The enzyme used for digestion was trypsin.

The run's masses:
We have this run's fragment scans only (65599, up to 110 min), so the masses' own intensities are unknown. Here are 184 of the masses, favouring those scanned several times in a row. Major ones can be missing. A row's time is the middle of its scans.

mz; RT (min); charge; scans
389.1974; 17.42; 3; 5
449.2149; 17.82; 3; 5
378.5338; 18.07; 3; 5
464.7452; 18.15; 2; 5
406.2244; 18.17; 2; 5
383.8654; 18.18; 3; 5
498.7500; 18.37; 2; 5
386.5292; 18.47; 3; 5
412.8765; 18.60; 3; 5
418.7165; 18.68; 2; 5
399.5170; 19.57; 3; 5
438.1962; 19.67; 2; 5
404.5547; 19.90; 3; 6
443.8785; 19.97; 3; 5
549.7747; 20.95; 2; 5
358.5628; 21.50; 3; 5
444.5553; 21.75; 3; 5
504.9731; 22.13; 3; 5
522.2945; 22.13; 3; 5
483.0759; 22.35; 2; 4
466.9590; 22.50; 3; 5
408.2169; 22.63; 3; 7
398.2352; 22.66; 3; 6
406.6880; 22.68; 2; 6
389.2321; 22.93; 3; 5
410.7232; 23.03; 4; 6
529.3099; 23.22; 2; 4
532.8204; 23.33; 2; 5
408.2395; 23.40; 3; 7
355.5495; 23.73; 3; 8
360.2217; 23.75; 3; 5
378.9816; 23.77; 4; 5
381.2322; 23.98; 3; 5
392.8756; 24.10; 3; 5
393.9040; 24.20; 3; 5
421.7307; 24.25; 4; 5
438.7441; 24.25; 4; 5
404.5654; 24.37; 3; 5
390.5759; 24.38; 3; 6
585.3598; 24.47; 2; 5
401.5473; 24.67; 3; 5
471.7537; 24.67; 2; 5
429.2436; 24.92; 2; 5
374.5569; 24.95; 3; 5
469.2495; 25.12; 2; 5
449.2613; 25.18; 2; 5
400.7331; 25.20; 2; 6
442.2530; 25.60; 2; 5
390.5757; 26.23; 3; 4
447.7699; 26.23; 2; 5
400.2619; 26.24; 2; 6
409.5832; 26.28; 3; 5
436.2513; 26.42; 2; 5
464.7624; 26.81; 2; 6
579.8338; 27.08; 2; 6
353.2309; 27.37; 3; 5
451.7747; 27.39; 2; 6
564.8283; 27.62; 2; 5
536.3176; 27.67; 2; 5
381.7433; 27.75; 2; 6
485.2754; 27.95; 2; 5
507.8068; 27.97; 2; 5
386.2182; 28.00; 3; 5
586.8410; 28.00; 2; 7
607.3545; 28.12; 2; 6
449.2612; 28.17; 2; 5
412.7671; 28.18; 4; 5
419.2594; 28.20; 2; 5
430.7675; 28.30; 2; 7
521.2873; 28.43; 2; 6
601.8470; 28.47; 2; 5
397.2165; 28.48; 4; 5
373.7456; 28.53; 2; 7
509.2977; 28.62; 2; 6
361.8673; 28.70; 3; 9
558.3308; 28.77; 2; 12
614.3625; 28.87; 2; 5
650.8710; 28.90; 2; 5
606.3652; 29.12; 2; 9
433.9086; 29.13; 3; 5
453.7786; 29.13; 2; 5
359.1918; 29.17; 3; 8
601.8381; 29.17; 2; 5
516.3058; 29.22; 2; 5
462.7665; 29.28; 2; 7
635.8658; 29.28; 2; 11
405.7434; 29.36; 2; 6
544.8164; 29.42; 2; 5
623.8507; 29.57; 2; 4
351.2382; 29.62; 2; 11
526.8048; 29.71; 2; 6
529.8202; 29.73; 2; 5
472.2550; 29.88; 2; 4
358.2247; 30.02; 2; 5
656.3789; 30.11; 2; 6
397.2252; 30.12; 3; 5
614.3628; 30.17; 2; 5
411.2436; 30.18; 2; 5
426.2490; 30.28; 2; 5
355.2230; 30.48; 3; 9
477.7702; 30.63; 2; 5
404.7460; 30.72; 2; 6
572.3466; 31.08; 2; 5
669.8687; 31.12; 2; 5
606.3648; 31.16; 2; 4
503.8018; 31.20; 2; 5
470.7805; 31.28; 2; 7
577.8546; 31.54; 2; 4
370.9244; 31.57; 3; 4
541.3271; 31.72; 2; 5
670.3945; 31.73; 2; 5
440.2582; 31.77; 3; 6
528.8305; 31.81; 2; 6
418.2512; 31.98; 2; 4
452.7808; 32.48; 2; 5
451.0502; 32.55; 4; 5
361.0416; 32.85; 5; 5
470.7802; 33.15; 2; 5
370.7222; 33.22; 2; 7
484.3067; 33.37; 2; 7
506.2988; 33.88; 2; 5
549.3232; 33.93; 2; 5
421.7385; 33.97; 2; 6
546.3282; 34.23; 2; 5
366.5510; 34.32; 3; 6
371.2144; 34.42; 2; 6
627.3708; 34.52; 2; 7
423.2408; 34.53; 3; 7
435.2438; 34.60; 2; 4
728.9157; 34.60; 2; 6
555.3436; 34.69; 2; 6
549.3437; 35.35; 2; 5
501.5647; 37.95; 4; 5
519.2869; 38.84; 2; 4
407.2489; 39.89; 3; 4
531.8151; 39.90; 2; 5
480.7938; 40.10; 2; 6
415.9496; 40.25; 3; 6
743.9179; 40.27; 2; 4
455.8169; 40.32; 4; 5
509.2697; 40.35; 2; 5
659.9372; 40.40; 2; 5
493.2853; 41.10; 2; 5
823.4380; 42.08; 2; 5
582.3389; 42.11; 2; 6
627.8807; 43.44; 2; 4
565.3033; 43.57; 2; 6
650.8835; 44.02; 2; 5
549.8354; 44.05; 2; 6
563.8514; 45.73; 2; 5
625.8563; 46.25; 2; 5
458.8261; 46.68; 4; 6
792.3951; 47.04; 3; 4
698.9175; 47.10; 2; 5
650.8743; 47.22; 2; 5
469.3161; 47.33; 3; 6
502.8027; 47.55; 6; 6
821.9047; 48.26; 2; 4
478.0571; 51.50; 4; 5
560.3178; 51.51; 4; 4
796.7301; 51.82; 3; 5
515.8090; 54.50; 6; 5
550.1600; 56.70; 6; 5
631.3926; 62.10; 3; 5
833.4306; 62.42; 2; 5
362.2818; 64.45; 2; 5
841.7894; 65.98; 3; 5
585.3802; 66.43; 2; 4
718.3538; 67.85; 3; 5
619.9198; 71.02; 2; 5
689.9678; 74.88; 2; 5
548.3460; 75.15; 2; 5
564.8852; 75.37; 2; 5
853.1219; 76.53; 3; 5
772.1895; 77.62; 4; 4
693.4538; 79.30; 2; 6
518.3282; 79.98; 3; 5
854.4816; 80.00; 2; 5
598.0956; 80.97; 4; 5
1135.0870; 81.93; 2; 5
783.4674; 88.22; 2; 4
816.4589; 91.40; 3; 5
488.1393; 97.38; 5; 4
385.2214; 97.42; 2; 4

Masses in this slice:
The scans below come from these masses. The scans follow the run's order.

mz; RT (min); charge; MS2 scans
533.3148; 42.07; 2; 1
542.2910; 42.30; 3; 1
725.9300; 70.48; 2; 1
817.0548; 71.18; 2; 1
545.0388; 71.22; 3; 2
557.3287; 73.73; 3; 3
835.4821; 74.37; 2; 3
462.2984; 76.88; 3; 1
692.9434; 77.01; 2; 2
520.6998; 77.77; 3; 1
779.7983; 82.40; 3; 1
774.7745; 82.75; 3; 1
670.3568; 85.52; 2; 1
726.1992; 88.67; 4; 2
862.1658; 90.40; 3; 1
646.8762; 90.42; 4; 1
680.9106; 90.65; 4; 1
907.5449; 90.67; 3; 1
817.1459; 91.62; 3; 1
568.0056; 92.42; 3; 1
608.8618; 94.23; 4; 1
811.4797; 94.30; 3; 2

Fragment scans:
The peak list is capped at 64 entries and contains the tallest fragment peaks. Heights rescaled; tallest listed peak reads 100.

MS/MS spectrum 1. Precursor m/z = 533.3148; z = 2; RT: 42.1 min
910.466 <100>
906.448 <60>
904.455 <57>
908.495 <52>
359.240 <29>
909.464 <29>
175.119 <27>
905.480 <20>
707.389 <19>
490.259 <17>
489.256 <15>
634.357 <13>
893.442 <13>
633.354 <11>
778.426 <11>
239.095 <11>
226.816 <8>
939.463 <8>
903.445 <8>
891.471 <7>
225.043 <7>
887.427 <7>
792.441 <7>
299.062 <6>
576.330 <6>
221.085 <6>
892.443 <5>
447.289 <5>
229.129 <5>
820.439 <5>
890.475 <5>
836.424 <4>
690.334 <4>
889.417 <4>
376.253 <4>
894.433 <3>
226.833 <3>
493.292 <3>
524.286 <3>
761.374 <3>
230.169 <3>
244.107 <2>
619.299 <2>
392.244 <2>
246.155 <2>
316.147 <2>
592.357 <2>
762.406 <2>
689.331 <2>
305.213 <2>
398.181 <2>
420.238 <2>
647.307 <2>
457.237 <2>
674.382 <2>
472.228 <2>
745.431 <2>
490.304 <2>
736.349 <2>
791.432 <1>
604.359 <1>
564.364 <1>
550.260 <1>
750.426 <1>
First choice: (+304.21)-STVDALR (0.55)
Labelled peaks:
175.12 y1
305.21 tag ion
359.24 y3
392.24 b1
457.24 y4-NH3
493.29 b2
564.36 a3
592.36 b3
674.38 y6
707.39 b4
750.43 a5
778.43 b5
Probably mixed in: (+304.21)-AAEGWAR/2 at m/z 532.79, with y2 246.16, b2 447.29, y4 489.26, b3 576.33, b4 633.35, y6 689.33

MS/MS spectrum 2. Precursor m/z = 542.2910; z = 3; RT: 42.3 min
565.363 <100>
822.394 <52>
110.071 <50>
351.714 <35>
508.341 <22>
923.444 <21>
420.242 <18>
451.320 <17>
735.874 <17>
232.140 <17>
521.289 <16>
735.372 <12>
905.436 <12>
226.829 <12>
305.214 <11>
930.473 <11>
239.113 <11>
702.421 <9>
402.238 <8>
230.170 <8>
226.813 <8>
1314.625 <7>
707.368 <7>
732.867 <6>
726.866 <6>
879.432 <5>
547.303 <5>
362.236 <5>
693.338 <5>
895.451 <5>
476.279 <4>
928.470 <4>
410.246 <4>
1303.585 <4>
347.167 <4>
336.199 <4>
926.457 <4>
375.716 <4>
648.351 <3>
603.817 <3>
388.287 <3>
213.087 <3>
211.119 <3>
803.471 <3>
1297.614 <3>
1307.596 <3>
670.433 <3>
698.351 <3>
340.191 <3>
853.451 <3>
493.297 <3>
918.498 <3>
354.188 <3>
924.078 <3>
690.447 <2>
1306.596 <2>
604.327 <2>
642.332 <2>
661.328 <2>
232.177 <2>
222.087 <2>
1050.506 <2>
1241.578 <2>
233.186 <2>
First choice: (+304.21)-DTWDTHGGK(+304.21) (0.99)
Labelled peaks:
110.07 immonium H
211.12 internal TH-CO
239.11 internal TH
305.21 tag ion
351.71 y4(2+)
402.24 y5(2+)
420.24 b1
451.32 y1
493.30 a2
508.34 y2
521.29 b2
565.36 y3
702.42 y4
707.37 b3
803.47 y5
822.39 b4
895.45 a5
905.44 b5-H2O
918.50 y6
923.44 b5

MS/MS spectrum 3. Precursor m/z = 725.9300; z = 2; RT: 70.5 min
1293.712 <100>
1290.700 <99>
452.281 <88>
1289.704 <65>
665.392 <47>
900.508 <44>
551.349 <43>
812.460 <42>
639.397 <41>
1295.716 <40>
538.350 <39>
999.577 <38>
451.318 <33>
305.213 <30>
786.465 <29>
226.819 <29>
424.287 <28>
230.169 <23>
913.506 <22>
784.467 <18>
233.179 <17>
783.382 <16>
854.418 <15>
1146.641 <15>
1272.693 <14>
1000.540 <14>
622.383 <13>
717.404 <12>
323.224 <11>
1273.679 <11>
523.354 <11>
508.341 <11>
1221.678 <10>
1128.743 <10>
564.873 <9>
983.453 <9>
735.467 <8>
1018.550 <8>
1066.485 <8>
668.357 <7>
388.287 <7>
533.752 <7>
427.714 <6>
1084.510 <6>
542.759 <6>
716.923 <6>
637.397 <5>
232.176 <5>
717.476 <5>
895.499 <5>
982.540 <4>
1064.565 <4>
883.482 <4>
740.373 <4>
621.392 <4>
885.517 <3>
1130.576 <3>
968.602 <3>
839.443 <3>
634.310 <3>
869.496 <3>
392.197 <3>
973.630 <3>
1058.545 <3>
First choice: (+304.21)-FVNFTSK(+304.21) (0.99)
Labelled peaks:
305.21 tag ion
424.29 a1
451.32 y1
452.28 b1
523.35 a2
538.35 y2
551.35 b2
621.39 y3-H2O
637.40 a3
639.40 y3
665.39 b3
716.92 parent-H2O(2+)
784.47 a4
786.47 y4
812.46 b4
883.48 y5-NH3
885.52 a5
895.50 b5-H2O
900.51 y5
913.51 b5
999.58 y6
1000.54 b6
Probably mixed in: (+304.21)-AYEDAETVTGVINGK(+304.21)/3 at m/z 725.73, with y2 508.34, y3 622.38, b3 668.36, y4 735.47, b4 783.38, b5 854.42, b7 1084.51

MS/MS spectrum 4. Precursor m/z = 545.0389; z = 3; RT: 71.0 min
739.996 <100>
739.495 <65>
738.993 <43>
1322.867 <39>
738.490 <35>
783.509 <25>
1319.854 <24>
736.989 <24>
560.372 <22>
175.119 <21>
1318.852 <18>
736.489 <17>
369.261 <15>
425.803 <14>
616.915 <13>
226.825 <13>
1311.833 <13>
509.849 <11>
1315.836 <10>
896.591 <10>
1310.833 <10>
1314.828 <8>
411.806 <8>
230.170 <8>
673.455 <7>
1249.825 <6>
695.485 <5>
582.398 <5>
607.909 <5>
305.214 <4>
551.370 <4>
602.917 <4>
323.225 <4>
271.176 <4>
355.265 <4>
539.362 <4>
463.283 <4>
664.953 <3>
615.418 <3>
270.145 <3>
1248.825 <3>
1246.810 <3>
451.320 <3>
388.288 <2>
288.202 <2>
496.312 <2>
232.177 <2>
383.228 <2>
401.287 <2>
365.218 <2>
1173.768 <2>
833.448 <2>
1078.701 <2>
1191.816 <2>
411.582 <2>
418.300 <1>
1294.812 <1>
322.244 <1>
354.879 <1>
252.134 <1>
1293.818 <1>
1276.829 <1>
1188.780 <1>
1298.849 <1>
First choice: (+304.21)-K(+304.21)LPATIILR (0.99)
Labelled peaks:
175.12 y1
252.13 internal PAT-H2O
270.15 internal PAT
271.18 y2-NH3
288.20 y2
305.21 tag ion
369.26 b1(2+)
383.23 internal LPAT
401.29 y3
425.80 b2(2+)
496.31 internal PATII
509.85 b4(2+)
539.36 parent-NH3(3+)
551.37 b5-H2O(2+)
560.37 b5(2+)
607.91 b6-H2O(2+)
615.42 y5
616.92 b6(2+)
673.46 b7(2+)
783.51 y7
896.59 y8

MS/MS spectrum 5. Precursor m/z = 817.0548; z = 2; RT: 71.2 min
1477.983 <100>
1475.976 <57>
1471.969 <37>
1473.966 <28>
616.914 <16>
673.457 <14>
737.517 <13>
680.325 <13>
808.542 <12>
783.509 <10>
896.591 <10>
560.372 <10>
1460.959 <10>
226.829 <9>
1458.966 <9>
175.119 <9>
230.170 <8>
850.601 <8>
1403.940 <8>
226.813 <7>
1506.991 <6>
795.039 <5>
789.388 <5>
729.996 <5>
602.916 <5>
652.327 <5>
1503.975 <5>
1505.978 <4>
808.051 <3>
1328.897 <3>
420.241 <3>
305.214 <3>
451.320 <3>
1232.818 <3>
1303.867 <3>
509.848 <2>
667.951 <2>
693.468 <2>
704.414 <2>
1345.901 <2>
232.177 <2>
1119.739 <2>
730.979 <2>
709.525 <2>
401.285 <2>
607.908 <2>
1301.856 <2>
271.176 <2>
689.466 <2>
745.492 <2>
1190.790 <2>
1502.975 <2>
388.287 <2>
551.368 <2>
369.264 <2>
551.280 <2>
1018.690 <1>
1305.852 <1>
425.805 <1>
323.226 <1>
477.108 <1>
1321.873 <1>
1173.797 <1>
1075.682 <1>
The same neutral mass as scan 4, in a different charge state and at about the same time. Recurring here: scan 4's b4(2+), b5(2+), b6(2+), b7(2+), y1, y3, y7 and y8.
First choice: (+304.21)-K(+304.21)LPATIILR (0.99)
Labelled peaks:
175.12 y1
271.18 y2-NH3
305.21 tag ion
401.29 y3
509.85 b4(2+)
551.37 b5-H2O(2+)
560.37 b5(2+)
607.91 b6-H2O(2+)
616.91 b6(2+)
673.46 b7(2+)
709.53 a1
730.00 b8(2+)
737.52 b1
783.51 y7
808.05 parent-H2O(2+)
808.54 parent-NH3(2+)
850.60 b2
896.59 y8
1018.69 b4
1119.74 b5
1232.82 b6
1345.90 b7

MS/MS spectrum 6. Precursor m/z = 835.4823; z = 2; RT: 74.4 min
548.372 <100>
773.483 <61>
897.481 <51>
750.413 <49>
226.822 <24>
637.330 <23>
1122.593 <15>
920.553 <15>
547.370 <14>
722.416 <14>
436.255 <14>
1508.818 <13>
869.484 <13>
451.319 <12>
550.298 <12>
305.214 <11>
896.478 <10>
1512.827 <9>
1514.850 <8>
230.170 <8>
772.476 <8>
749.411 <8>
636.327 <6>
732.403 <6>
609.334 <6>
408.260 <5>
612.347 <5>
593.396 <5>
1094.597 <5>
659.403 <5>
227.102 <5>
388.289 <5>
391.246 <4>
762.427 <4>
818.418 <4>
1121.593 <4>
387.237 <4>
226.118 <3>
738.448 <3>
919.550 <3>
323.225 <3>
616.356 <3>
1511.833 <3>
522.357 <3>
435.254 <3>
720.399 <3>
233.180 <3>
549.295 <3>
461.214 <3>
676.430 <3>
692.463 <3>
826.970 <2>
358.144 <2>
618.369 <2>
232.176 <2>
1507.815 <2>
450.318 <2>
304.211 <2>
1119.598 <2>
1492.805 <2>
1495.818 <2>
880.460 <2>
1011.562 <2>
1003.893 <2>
First choice: (+304.21)-MNSLFPQPK(+304.21) (0.99)
Labelled peaks:
226.12 internal PQ
305.21 tag ion
408.26 a1
436.26 b1
451.32 y1
548.37 y2
550.30 b2
609.33 a3
637.33 b3
659.40 y3-NH3
676.43 y3
722.42 a4
732.40 b4-H2O
750.41 b4
773.48 y4
826.97 parent-NH3(2+)
869.48 a5
880.46 b5-NH3
897.48 b5
920.55 y5
1094.60 a7
1122.59 b7

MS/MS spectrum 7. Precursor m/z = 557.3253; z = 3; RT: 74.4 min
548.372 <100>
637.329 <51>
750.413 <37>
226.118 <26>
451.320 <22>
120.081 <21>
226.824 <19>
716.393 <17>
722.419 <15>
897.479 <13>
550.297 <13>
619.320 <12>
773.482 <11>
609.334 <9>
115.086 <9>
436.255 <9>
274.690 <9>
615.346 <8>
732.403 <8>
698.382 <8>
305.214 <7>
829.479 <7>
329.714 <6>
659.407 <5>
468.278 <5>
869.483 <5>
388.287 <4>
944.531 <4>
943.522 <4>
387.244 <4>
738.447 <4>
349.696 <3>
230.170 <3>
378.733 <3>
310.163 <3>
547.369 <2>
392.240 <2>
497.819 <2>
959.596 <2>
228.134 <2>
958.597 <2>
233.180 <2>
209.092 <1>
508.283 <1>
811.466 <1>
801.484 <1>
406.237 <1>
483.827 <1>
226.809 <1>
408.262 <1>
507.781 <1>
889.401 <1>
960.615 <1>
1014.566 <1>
The same neutral mass as scan 6, at another charge and at about the same time. Recurring here: that scan's b1, b2, b3, b4, b5, y1, y2 and y4.
First choice: (+304.21)-MNSLFPQPK(+304.21) (0.99)
Labelled peaks:
120.08 immonium F
226.12 internal PQ
274.69 y2(2+)
305.21 tag ion
378.73 y4-NH3(2+)
387.24 y4(2+)
408.26 a1
436.26 b1
451.32 y1
548.37 y2
550.30 b2
609.33 a3
619.32 b3-H2O
637.33 b3
659.41 y3-NH3
722.42 a4
732.40 b4-H2O
750.41 b4
773.48 y4
869.48 a5
897.48 b5

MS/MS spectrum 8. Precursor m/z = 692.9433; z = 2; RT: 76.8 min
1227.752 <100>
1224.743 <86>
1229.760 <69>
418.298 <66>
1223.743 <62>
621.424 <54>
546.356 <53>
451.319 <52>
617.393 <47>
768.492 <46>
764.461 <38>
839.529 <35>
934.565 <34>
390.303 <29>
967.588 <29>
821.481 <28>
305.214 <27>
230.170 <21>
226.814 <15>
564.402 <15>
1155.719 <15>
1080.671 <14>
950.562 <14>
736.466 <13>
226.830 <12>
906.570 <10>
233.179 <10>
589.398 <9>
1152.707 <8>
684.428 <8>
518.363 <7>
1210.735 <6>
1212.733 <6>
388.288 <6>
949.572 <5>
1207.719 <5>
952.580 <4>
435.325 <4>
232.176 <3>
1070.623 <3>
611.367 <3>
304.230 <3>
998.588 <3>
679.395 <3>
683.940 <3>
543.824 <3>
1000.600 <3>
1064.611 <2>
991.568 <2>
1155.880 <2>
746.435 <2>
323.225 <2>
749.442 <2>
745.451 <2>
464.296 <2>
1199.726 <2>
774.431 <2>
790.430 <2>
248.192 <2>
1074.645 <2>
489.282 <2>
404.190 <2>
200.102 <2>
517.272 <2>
First choice: (+304.21)-LQAFGLK(+304.21) (0.99)
Labelled peaks:
200.10 internal QA
305.21 tag ion
390.30 a1
404.19 internal QAFG
418.30 b1
451.32 y1
518.36 a2
546.36 b2
564.40 y2
589.40 a3
617.39 b3
621.42 y3
683.94 parent-H2O(2+)
684.43 parent-NH3(2+)
736.47 a4
764.46 b4
768.49 y4
821.48 b5
839.53 y5
906.57 a6
934.57 b6
950.56 y6-NH3
967.59 y6

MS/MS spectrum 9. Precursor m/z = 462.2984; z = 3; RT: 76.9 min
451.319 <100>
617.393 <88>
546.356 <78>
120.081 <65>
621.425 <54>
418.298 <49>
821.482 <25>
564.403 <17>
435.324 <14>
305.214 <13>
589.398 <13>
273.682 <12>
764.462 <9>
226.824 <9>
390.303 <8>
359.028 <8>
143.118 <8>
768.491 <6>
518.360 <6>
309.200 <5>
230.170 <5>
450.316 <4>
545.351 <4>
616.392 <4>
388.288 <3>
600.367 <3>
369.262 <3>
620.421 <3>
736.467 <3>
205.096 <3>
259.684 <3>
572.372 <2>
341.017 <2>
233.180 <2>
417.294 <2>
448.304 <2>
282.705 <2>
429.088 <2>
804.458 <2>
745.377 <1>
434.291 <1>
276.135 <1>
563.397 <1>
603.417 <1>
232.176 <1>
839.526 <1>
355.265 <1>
The same neutral mass as scan 8, in a different charge state and at about the same time. Recurring here: scan 8's b3, b4, b5, y1, y2, y3, y4 and y5.
First choice: (+304.21)-LQAFGLK(+304.21) (0.99)
Labelled peaks:
120.08 immonium F
205.10 internal FG
276.14 internal AFG
282.71 y2(2+)
305.21 tag ion
390.30 a1
418.30 b1
434.29 y1-NH3
451.32 y1
518.36 a2
546.36 b2
564.40 y2
589.40 a3
600.37 b3-NH3
603.42 y3-H2O
617.39 b3
621.43 y3
736.47 a4
764.46 b4
768.49 y4
804.46 b5-NH3
821.48 b5
839.53 y5

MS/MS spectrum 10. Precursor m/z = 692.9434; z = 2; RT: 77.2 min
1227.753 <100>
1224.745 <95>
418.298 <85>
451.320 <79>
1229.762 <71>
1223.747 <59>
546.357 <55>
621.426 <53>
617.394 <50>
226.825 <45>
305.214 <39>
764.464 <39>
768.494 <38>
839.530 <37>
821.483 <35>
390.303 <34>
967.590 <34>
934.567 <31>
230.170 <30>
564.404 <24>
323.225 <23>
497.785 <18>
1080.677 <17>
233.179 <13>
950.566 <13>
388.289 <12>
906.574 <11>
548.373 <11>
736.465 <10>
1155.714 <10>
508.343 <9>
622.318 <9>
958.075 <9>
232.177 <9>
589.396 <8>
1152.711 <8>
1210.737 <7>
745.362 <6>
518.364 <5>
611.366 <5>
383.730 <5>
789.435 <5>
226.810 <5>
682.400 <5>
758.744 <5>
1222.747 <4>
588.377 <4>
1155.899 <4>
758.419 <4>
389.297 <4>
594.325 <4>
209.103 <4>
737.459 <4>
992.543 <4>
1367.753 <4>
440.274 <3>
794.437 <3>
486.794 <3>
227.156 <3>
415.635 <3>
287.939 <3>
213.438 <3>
Same precursor as scan 8 and at about the same time. Shared peaks include scan 8's b5, b6, y1, y2, y3, y4, y5 and y6.
First choice: (+304.21)-LQAFGLK(+304.21) (0.99)
Labelled peaks:
305.21 tag ion
390.30 a1
418.30 b1
451.32 y1
518.36 a2
546.36 b2
564.40 y2
589.40 a3
617.39 b3
621.43 y3
736.47 a4
764.46 b4
768.49 y4
821.48 b5
839.53 y5
906.57 a6
934.57 b6
950.57 y6-NH3
967.59 y6

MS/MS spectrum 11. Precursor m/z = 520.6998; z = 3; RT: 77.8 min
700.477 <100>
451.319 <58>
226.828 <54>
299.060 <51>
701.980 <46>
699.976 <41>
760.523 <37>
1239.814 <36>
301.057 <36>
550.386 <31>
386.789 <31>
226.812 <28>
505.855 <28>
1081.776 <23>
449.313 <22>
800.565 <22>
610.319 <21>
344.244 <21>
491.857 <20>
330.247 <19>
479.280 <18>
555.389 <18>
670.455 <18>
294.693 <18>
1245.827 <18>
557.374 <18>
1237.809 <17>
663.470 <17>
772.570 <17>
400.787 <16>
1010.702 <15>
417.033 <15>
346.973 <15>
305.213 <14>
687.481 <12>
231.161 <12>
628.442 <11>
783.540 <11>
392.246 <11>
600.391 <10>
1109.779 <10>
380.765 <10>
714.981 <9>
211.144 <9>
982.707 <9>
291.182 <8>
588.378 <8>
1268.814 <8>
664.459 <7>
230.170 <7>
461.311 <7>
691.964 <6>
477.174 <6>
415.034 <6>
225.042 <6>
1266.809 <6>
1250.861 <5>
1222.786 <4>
First choice: (+304.21)-RLIIPLVK(+304.21) (0.99)
Labelled peaks:
231.16 b1(2+)
305.21 tag ion
344.24 b3(2+)
380.77 y4(2+)
400.79 b4(2+)
449.31 b5(2+)
451.32 y1
461.31 b1
505.86 b6(2+)
550.39 y2
555.39 b7(2+)
557.37 b2-NH3
663.47 y3
670.46 b3-NH3
687.48 b3
760.52 y4
772.57 a4
783.54 b4-NH3
800.57 b4
982.71 a6
1010.70 b6
1081.78 a7
1109.78 b7

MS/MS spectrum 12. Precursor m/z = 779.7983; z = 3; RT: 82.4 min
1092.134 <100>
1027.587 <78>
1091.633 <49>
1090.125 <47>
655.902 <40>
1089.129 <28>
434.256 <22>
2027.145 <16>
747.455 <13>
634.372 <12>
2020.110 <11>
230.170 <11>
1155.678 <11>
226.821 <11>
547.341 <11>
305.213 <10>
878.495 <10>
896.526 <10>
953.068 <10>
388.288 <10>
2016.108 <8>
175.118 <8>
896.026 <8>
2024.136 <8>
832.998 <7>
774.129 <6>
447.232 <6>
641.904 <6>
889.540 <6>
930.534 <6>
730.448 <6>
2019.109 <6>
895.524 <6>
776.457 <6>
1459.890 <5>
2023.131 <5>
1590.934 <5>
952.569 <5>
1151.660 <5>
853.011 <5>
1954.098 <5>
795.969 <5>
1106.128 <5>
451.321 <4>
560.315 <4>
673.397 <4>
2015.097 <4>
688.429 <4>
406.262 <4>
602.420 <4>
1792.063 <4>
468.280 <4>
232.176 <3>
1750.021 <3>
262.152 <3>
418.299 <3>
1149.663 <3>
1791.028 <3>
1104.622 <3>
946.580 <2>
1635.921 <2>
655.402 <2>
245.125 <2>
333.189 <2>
First choice: (+304.21)-EISLMK(+304.21)PGSLLINASR (0.99)
Labelled peaks:
175.12 y1
245.13 y2-NH3
262.15 y2
305.21 tag ion
333.19 y3
406.26 a1
434.26 b1
447.23 y4
468.28 internal PGSLL
547.34 b2
560.32 y5
634.37 b3
655.90 b6(2+)
673.40 y6
730.45 y11(2+)
747.46 b4
774.13 parent-NH3(3+)
776.46 b9(2+)
795.97 y12(2+)
833.00 b10(2+)
878.50 b5
889.54 b11(2+)
896.03 y14(2+)
896.53 y14(2+) isotope
930.53 y9
952.57 y15(2+)
953.07 y15(2+) isotope
1027.59 y10
1459.89 y11
1590.93 y12

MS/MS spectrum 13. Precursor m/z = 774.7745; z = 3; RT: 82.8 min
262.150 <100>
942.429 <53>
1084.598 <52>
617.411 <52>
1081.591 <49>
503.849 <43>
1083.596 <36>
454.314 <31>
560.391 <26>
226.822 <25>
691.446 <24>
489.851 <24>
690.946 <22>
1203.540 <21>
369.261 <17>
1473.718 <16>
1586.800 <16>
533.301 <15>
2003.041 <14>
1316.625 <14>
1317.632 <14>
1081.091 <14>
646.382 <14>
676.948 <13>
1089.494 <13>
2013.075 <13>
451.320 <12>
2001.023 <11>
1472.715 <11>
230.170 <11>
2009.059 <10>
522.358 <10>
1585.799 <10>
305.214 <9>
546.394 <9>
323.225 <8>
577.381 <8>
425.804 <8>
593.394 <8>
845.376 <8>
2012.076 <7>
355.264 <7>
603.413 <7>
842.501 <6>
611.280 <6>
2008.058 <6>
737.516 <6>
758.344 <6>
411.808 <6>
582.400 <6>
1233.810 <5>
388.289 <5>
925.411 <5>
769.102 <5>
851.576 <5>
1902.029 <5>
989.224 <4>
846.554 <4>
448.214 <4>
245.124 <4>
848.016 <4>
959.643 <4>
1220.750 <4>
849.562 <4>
First choice: (+304.21)-K(+304.21)IGVINFPSFYADSR (0.99)
Labelled peaks:
245.12 y2-NH3
262.15 y2
305.21 tag ion
369.26 b1(2+)
425.80 b2(2+)
448.21 y4
454.31 b3(2+)
503.85 b4(2+)
560.39 b5(2+)
611.28 y5
617.41 b6(2+)
690.95 b7(2+)
691.45 b7(2+) isotope
737.52 b1
758.34 y6
769.10 parent-NH3(3+)
845.38 y7
848.02 b10-NH3(2+)
925.41 y8-NH3
942.43 y8
1089.49 y9
1203.54 y10
1233.81 b6
1316.63 y11
1317.63 y11 isotope
1472.72 y13
1473.72 y13 isotope
1585.80 y14
1586.80 y14 isotope

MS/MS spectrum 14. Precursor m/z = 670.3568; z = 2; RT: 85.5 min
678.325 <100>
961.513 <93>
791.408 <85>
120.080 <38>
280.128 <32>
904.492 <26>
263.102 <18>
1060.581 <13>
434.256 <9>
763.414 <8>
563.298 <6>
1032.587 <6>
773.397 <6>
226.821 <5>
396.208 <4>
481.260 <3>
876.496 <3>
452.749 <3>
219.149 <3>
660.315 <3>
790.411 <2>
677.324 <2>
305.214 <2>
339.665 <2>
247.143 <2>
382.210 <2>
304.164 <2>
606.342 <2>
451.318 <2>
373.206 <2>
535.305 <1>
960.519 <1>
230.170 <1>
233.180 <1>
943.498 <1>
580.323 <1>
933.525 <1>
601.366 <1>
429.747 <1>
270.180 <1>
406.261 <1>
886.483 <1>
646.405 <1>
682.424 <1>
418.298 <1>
First choice: (+304.21)-EEDILGVFN (0.99)
Labelled peaks:
120.08 immonium F
219.15 internal VF-CO
247.14 internal VF
263.10 y2-NH3
270.18 internal LGV
280.13 y2
304.16 internal GVF
305.21 tag ion
406.26 a1
434.26 b1
535.31 a2
563.30 b2
660.32 b3-H2O
678.33 b3
763.41 a4
773.40 b4-H2O
791.41 b4
876.50 a5
886.48 b5-H2O
904.49 b5
933.53 a6
943.50 b6-H2O
961.51 b6
1032.59 a7
1060.58 b7

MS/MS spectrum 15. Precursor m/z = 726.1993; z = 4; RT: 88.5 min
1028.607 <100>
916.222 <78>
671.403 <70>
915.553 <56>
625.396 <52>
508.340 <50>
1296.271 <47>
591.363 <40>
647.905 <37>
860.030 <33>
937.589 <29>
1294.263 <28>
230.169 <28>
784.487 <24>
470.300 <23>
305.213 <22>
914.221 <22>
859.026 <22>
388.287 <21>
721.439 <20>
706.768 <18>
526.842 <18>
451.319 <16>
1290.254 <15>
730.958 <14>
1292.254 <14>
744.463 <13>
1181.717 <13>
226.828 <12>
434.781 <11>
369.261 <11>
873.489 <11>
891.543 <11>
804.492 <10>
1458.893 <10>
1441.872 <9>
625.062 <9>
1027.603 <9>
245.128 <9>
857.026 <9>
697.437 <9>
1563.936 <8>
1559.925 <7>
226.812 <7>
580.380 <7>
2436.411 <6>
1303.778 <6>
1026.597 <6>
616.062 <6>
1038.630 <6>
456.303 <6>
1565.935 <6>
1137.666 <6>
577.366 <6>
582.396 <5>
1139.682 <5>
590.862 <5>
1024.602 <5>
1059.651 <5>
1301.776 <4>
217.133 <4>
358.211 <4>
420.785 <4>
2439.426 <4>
First choice: (+304.21)-K(+304.21)MALELFK(+304.21)PFIYGK(+304.21) (0.99)
Labelled peaks:
217.13 internal PF-CO
245.13 internal PF
305.21 tag ion
358.21 internal PFI
369.26 b1(2+)
434.78 b2(2+)
451.32 y1
470.30 b3(2+)
508.34 y2
526.84 b4(2+)
580.38 internal FK(+304.21)
591.36 b5(2+)
625.40 b8(3+)
647.91 b6(2+)
671.40 y3
706.77 b10(3+)
721.44 b7(2+)
730.96 y7(2+)
744.46 b11(3+)
784.49 y4
804.49 y8(2+)
937.59 b8(2+)
1028.61 y6
1059.65 b10(2+)
1181.72 b5
1441.87 b7

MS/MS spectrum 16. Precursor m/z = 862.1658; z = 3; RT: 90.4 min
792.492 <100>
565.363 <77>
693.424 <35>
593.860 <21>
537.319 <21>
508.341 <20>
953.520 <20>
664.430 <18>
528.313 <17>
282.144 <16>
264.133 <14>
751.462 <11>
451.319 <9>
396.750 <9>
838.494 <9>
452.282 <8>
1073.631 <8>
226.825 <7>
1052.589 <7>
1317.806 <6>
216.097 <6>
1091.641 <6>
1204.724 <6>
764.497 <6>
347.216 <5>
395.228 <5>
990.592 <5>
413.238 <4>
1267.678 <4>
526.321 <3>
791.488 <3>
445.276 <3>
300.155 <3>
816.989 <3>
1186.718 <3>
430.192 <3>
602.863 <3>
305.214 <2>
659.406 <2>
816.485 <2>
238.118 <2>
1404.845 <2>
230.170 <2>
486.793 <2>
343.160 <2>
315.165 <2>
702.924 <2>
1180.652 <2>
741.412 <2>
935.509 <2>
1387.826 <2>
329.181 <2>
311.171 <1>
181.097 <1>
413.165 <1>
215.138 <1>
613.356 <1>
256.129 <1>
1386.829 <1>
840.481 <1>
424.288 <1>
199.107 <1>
First choice: (+304.21)-FIQVPTTLLSQVDSSVGGK(+304.21) (0.99)
Labelled peaks:
181.10 internal PT-H2O
199.11 internal PT
215.14 internal TL
216.10 internal SQ
282.14 internal PTT-H2O
300.16 internal PTT
305.21 tag ion
311.17 internal LSQ-H2O
315.17 internal SQV
329.18 internal LSQ
343.16 internal QVD
413.24 internal PTTL
424.29 a1
430.19 internal SQVD
451.32 y1
452.28 b1
508.34 y2
526.32 internal PTTLL
565.36 b2
613.36 internal PTTLLS
664.43 y4
693.42 b3
751.46 y5
764.50 a4
792.49 b4
838.49 y6
935.51 y7-H2O
953.52 y7
990.59 b6
1052.59 y8
1073.63 b7-H2O
1091.64 b7
1180.65 y9
1186.72 b8-H2O
1204.72 b8
1267.68 y10
1317.81 b9
1386.83 b10-H2O
1387.83 b10-H2O isotope
1404.85 b10

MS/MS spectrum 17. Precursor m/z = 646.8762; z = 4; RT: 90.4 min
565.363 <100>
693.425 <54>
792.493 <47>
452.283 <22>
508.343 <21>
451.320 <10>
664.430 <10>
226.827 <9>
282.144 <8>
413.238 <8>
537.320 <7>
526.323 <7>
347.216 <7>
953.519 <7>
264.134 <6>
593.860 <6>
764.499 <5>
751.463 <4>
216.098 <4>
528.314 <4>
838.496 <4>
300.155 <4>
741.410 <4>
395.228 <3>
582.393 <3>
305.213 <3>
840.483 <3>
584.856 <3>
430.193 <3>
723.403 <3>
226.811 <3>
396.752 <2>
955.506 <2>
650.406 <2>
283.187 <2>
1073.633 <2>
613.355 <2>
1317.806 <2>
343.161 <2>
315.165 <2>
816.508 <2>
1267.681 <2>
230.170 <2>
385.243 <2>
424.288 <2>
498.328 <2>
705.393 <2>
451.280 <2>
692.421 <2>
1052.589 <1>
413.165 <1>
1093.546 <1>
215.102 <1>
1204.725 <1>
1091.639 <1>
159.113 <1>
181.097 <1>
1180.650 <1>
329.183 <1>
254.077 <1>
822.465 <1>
The same neutral mass as scan 16, in a different charge state and at about the same time. Recurring here: scan 16's y2, y4, y5, y6, y7, y8, y9 and y10.
First choice: (+304.21)-FIQVPTTLLSQVDSSVGGK(+304.21) (0.99)
Labelled peaks:
215.10 internal VD
216.10 internal SQ
282.14 internal PTT-H2O
283.19 y3(2+)
300.16 internal PTT
305.21 tag ion
315.17 internal SQV
329.18 internal LSQ
343.16 internal QVD
413.24 internal PTTL
424.29 a1
430.19 internal SQVD
451.32 y1
452.28 b1
508.34 y2
526.32 internal PTTLL
565.36 b2
613.36 internal PTTLLS
664.43 y4
693.43 b3
751.46 y5
764.50 a4
792.49 b4
838.50 y6
953.52 y7
1052.59 y8
1073.63 b7-H2O
1091.64 b7
1180.65 y9
1204.73 b8
1267.68 y10
1317.81 b9

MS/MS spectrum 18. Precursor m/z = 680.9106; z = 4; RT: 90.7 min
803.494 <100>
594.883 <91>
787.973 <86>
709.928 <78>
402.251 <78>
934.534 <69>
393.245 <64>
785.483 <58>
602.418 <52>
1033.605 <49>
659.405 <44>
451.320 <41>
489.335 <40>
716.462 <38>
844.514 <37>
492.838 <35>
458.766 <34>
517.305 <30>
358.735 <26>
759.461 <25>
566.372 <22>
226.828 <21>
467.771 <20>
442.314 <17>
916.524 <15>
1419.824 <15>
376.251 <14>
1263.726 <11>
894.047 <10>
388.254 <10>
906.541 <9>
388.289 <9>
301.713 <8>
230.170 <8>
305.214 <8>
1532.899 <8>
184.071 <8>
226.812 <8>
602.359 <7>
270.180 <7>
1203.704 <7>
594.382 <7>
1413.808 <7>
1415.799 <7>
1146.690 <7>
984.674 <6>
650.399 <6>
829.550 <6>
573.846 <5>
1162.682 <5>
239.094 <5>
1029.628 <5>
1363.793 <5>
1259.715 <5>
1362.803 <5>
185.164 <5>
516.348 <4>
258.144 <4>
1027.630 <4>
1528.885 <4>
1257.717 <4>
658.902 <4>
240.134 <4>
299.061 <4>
First choice: (+304.21)-ALLNSMVIGVTEGFTK(+304.21)K(+304.21) (0.99)
Labelled peaks:
240.13 internal GVT-H2O
258.14 internal GVT
270.18 internal VIG
305.21 tag ion
376.25 b1
442.31 y2(2+)
451.32 y1
489.34 b2
492.84 y3(2+)
566.37 y4(2+)
594.88 y5(2+)
602.42 b3
650.40 y6-H2O(2+)
659.41 y6(2+)
709.93 y7(2+)
716.46 b4
759.46 y8(2+)
785.48 b5-H2O
787.97 y9(2+)
803.49 b5
844.51 y10(2+)
894.05 y11(2+)
906.54 a6
916.52 b6-H2O
934.53 b6
984.67 y3
1033.61 b7
1146.69 b8
1203.70 b9

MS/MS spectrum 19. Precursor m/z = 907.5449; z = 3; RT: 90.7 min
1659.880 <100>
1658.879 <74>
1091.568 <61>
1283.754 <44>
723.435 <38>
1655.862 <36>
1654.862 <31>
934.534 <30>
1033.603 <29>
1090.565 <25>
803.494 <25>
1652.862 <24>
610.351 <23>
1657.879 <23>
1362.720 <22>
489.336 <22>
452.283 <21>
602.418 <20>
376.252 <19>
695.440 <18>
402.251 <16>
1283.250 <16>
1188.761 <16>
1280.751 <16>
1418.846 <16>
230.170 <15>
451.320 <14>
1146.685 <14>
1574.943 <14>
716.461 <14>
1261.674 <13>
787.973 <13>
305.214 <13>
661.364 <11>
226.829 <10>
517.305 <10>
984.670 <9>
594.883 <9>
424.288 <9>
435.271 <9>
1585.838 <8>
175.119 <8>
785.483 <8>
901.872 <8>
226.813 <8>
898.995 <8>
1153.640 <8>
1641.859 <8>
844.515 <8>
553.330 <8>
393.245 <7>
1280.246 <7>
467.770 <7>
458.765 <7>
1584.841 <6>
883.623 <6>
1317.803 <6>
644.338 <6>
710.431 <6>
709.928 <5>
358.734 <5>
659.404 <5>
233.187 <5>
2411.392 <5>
The same neutral mass as scan 18, in a different charge state and at about the same time. Shared peaks include that scan's b8, y1, y3, y5(2+), y6(2+), y7(2+), y9(2+) and y10(2+).
First choice: (+304.21)-ALLNSMVIGVTEGFTK(+304.21)K(+304.21) (0.99)
Labelled peaks:
305.21 tag ion
376.25 b1
451.32 y1
489.34 b2
594.88 y5(2+)
602.42 b3
659.40 y6(2+)
709.93 y7(2+)
710.43 y7(2+) isotope
716.46 b4
785.48 b5-H2O
787.97 y9(2+)
803.49 b5
844.52 y10(2+)
883.62 y2
901.87 parent-NH3(3+)
934.53 b6
984.67 y3
1033.60 b7
1146.69 b8
1188.76 y5
1317.80 y6
1418.85 y7
1574.94 y9
Probably mixed in: (+304.21)-FTGIPNFAPELFR/2 at m/z 907.00, with y1 175.12, y3 435.27, b2 553.33, b3 610.35, y5 661.36, b4 723.44, y9 1090.57

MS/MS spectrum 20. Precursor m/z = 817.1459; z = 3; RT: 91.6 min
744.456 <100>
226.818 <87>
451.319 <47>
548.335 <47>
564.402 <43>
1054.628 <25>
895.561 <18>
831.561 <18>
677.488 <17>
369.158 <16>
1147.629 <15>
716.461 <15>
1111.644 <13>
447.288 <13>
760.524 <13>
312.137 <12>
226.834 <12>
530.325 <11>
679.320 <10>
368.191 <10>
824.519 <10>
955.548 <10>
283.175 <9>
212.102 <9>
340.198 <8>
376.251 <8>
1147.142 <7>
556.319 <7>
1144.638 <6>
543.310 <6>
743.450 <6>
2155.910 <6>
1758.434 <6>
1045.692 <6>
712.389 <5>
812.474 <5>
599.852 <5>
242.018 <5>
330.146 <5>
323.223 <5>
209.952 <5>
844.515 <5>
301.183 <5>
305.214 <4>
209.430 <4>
First choice: (+304.21)-AATPVPGGVGPMTIAM(+15.99)LLK(+304.21) selected as M+1 (0.99)
Labelled peaks:
212.10 internal PGG
305.21 tag ion
312.14 internal PMT-H2O
330.15 internal PMT
368.19 internal PGGVG
376.25 b1
447.29 b2
451.32 y1
530.33 b3-H2O
548.34 b3
564.40 y2
677.49 y3
716.46 a5
744.46 b5
760.52 y4-CH4SO
824.52 y4
831.56 y5-CH4SO
895.56 y5
955.55 b8
1045.69 y7-CH4SO
1054.63 b9
1111.64 b10

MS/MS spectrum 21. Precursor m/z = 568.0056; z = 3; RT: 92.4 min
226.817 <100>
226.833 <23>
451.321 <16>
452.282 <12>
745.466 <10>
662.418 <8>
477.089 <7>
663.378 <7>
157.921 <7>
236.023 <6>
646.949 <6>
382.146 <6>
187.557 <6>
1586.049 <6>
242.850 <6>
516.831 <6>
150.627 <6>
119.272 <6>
First choice: unassigned

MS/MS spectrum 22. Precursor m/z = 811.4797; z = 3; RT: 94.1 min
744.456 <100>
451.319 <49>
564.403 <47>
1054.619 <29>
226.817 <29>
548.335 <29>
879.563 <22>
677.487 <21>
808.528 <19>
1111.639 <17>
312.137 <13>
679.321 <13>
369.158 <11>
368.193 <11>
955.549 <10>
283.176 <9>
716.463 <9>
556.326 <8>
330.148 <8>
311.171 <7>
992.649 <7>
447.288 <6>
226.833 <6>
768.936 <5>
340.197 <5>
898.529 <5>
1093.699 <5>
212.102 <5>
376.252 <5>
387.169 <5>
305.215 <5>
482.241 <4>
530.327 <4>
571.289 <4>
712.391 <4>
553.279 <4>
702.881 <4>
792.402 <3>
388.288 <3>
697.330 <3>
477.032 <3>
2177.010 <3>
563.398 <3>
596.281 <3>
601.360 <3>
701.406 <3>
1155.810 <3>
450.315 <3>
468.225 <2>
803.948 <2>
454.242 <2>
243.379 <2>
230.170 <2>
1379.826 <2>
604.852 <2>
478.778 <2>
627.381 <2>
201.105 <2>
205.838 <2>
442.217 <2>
First choice: (+304.21)-AATPVPGGVGPMTIAMLLK(+304.21) (0.99)
Labelled peaks:
212.10 internal PGG
305.22 tag ion
311.17 internal VPGG
312.14 internal PMT-H2O
330.15 internal PMT
368.19 internal PGGVG
376.25 b1
387.17 internal GPMT
447.29 b2
451.32 y1
530.33 b3-H2O
548.34 b3
564.40 y2
627.38 b4-H2O
677.49 y3
716.46 a5
744.46 b5
808.53 y4
879.56 y5
898.53 b7
955.55 b8
992.65 y6
1054.62 b9
1093.70 y7
1111.64 b10

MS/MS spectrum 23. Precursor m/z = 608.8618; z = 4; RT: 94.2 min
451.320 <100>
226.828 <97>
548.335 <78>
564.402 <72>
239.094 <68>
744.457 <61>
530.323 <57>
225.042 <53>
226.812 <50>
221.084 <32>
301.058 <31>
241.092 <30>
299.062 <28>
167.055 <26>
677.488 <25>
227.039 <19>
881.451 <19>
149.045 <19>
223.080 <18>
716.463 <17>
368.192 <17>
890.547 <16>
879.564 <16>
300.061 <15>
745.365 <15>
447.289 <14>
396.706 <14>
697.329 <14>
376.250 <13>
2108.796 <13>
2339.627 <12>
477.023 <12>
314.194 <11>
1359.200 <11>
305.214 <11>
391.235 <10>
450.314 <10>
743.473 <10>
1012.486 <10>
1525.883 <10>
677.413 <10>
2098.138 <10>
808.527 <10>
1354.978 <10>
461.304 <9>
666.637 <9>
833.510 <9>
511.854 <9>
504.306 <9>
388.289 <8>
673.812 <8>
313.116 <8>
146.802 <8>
Same neutral mass as scan 22, in a different charge state and at about the same time. Recurring here: that scan's b2, b3, b5, y1, y2, y3, y4 and y5.
First choice: (+304.21)-AATPVPGGVGPMTIAMLLK(+304.21) (0.99)
Labelled peaks:
305.21 tag ion
368.19 internal PGGVG
376.25 b1
447.29 b2
451.32 y1
530.32 b3-H2O
548.34 b3
564.40 y2
677.49 y3
716.46 a5
744.46 b5
808.53 y4
879.56 y5

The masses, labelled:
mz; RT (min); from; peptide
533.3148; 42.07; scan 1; (+304.21)-STVDALR (uncertain)
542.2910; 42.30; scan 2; (+304.21)-DTWDTHGGK(+304.21)
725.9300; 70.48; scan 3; (+304.21)-FVNFTSK(+304.21)
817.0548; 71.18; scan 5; (+304.21)-K(+304.21)LPATIILR
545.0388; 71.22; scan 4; (+304.21)-K(+304.21)LPATIILR
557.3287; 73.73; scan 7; (+304.21)-MNSLFPQPK(+304.21)
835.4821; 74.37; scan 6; (+304.21)-MNSLFPQPK(+304.21)
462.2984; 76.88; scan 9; (+304.21)-LQAFGLK(+304.21)
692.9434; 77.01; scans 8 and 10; (+304.21)-LQAFGLK(+304.21)
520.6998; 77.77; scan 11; (+304.21)-RLIIPLVK(+304.21)
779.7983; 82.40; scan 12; (+304.21)-EISLMK(+304.21)PGSLLINASR
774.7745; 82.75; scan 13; (+304.21)-K(+304.21)IGVINFPSFYADSR
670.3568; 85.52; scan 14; (+304.21)-EEDILGVFN
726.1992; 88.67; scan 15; (+304.21)-K(+304.21)MALELFK(+304.21)PFIYGK(+304.21)
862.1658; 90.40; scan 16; (+304.21)-FIQVPTTLLSQVDSSVGGK(+304.21)
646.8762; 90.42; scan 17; (+304.21)-FIQVPTTLLSQVDSSVGGK(+304.21)
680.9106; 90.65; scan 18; (+304.21)-ALLNSMVIGVTEGFTK(+304.21)K(+304.21)
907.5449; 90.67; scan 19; (+304.21)-ALLNSMVIGVTEGFTK(+304.21)K(+304.21)
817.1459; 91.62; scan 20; (+304.21)-AATPVPGGVGPMTIAM(+15.99)LLK(+304.21) selected as M+1
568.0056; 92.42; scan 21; unknown
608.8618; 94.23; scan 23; (+304.21)-AATPVPGGVGPMTIAMLLK(+304.21)
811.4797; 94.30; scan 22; (+304.21)-AATPVPGGVGPMTIAMLLK(+304.21)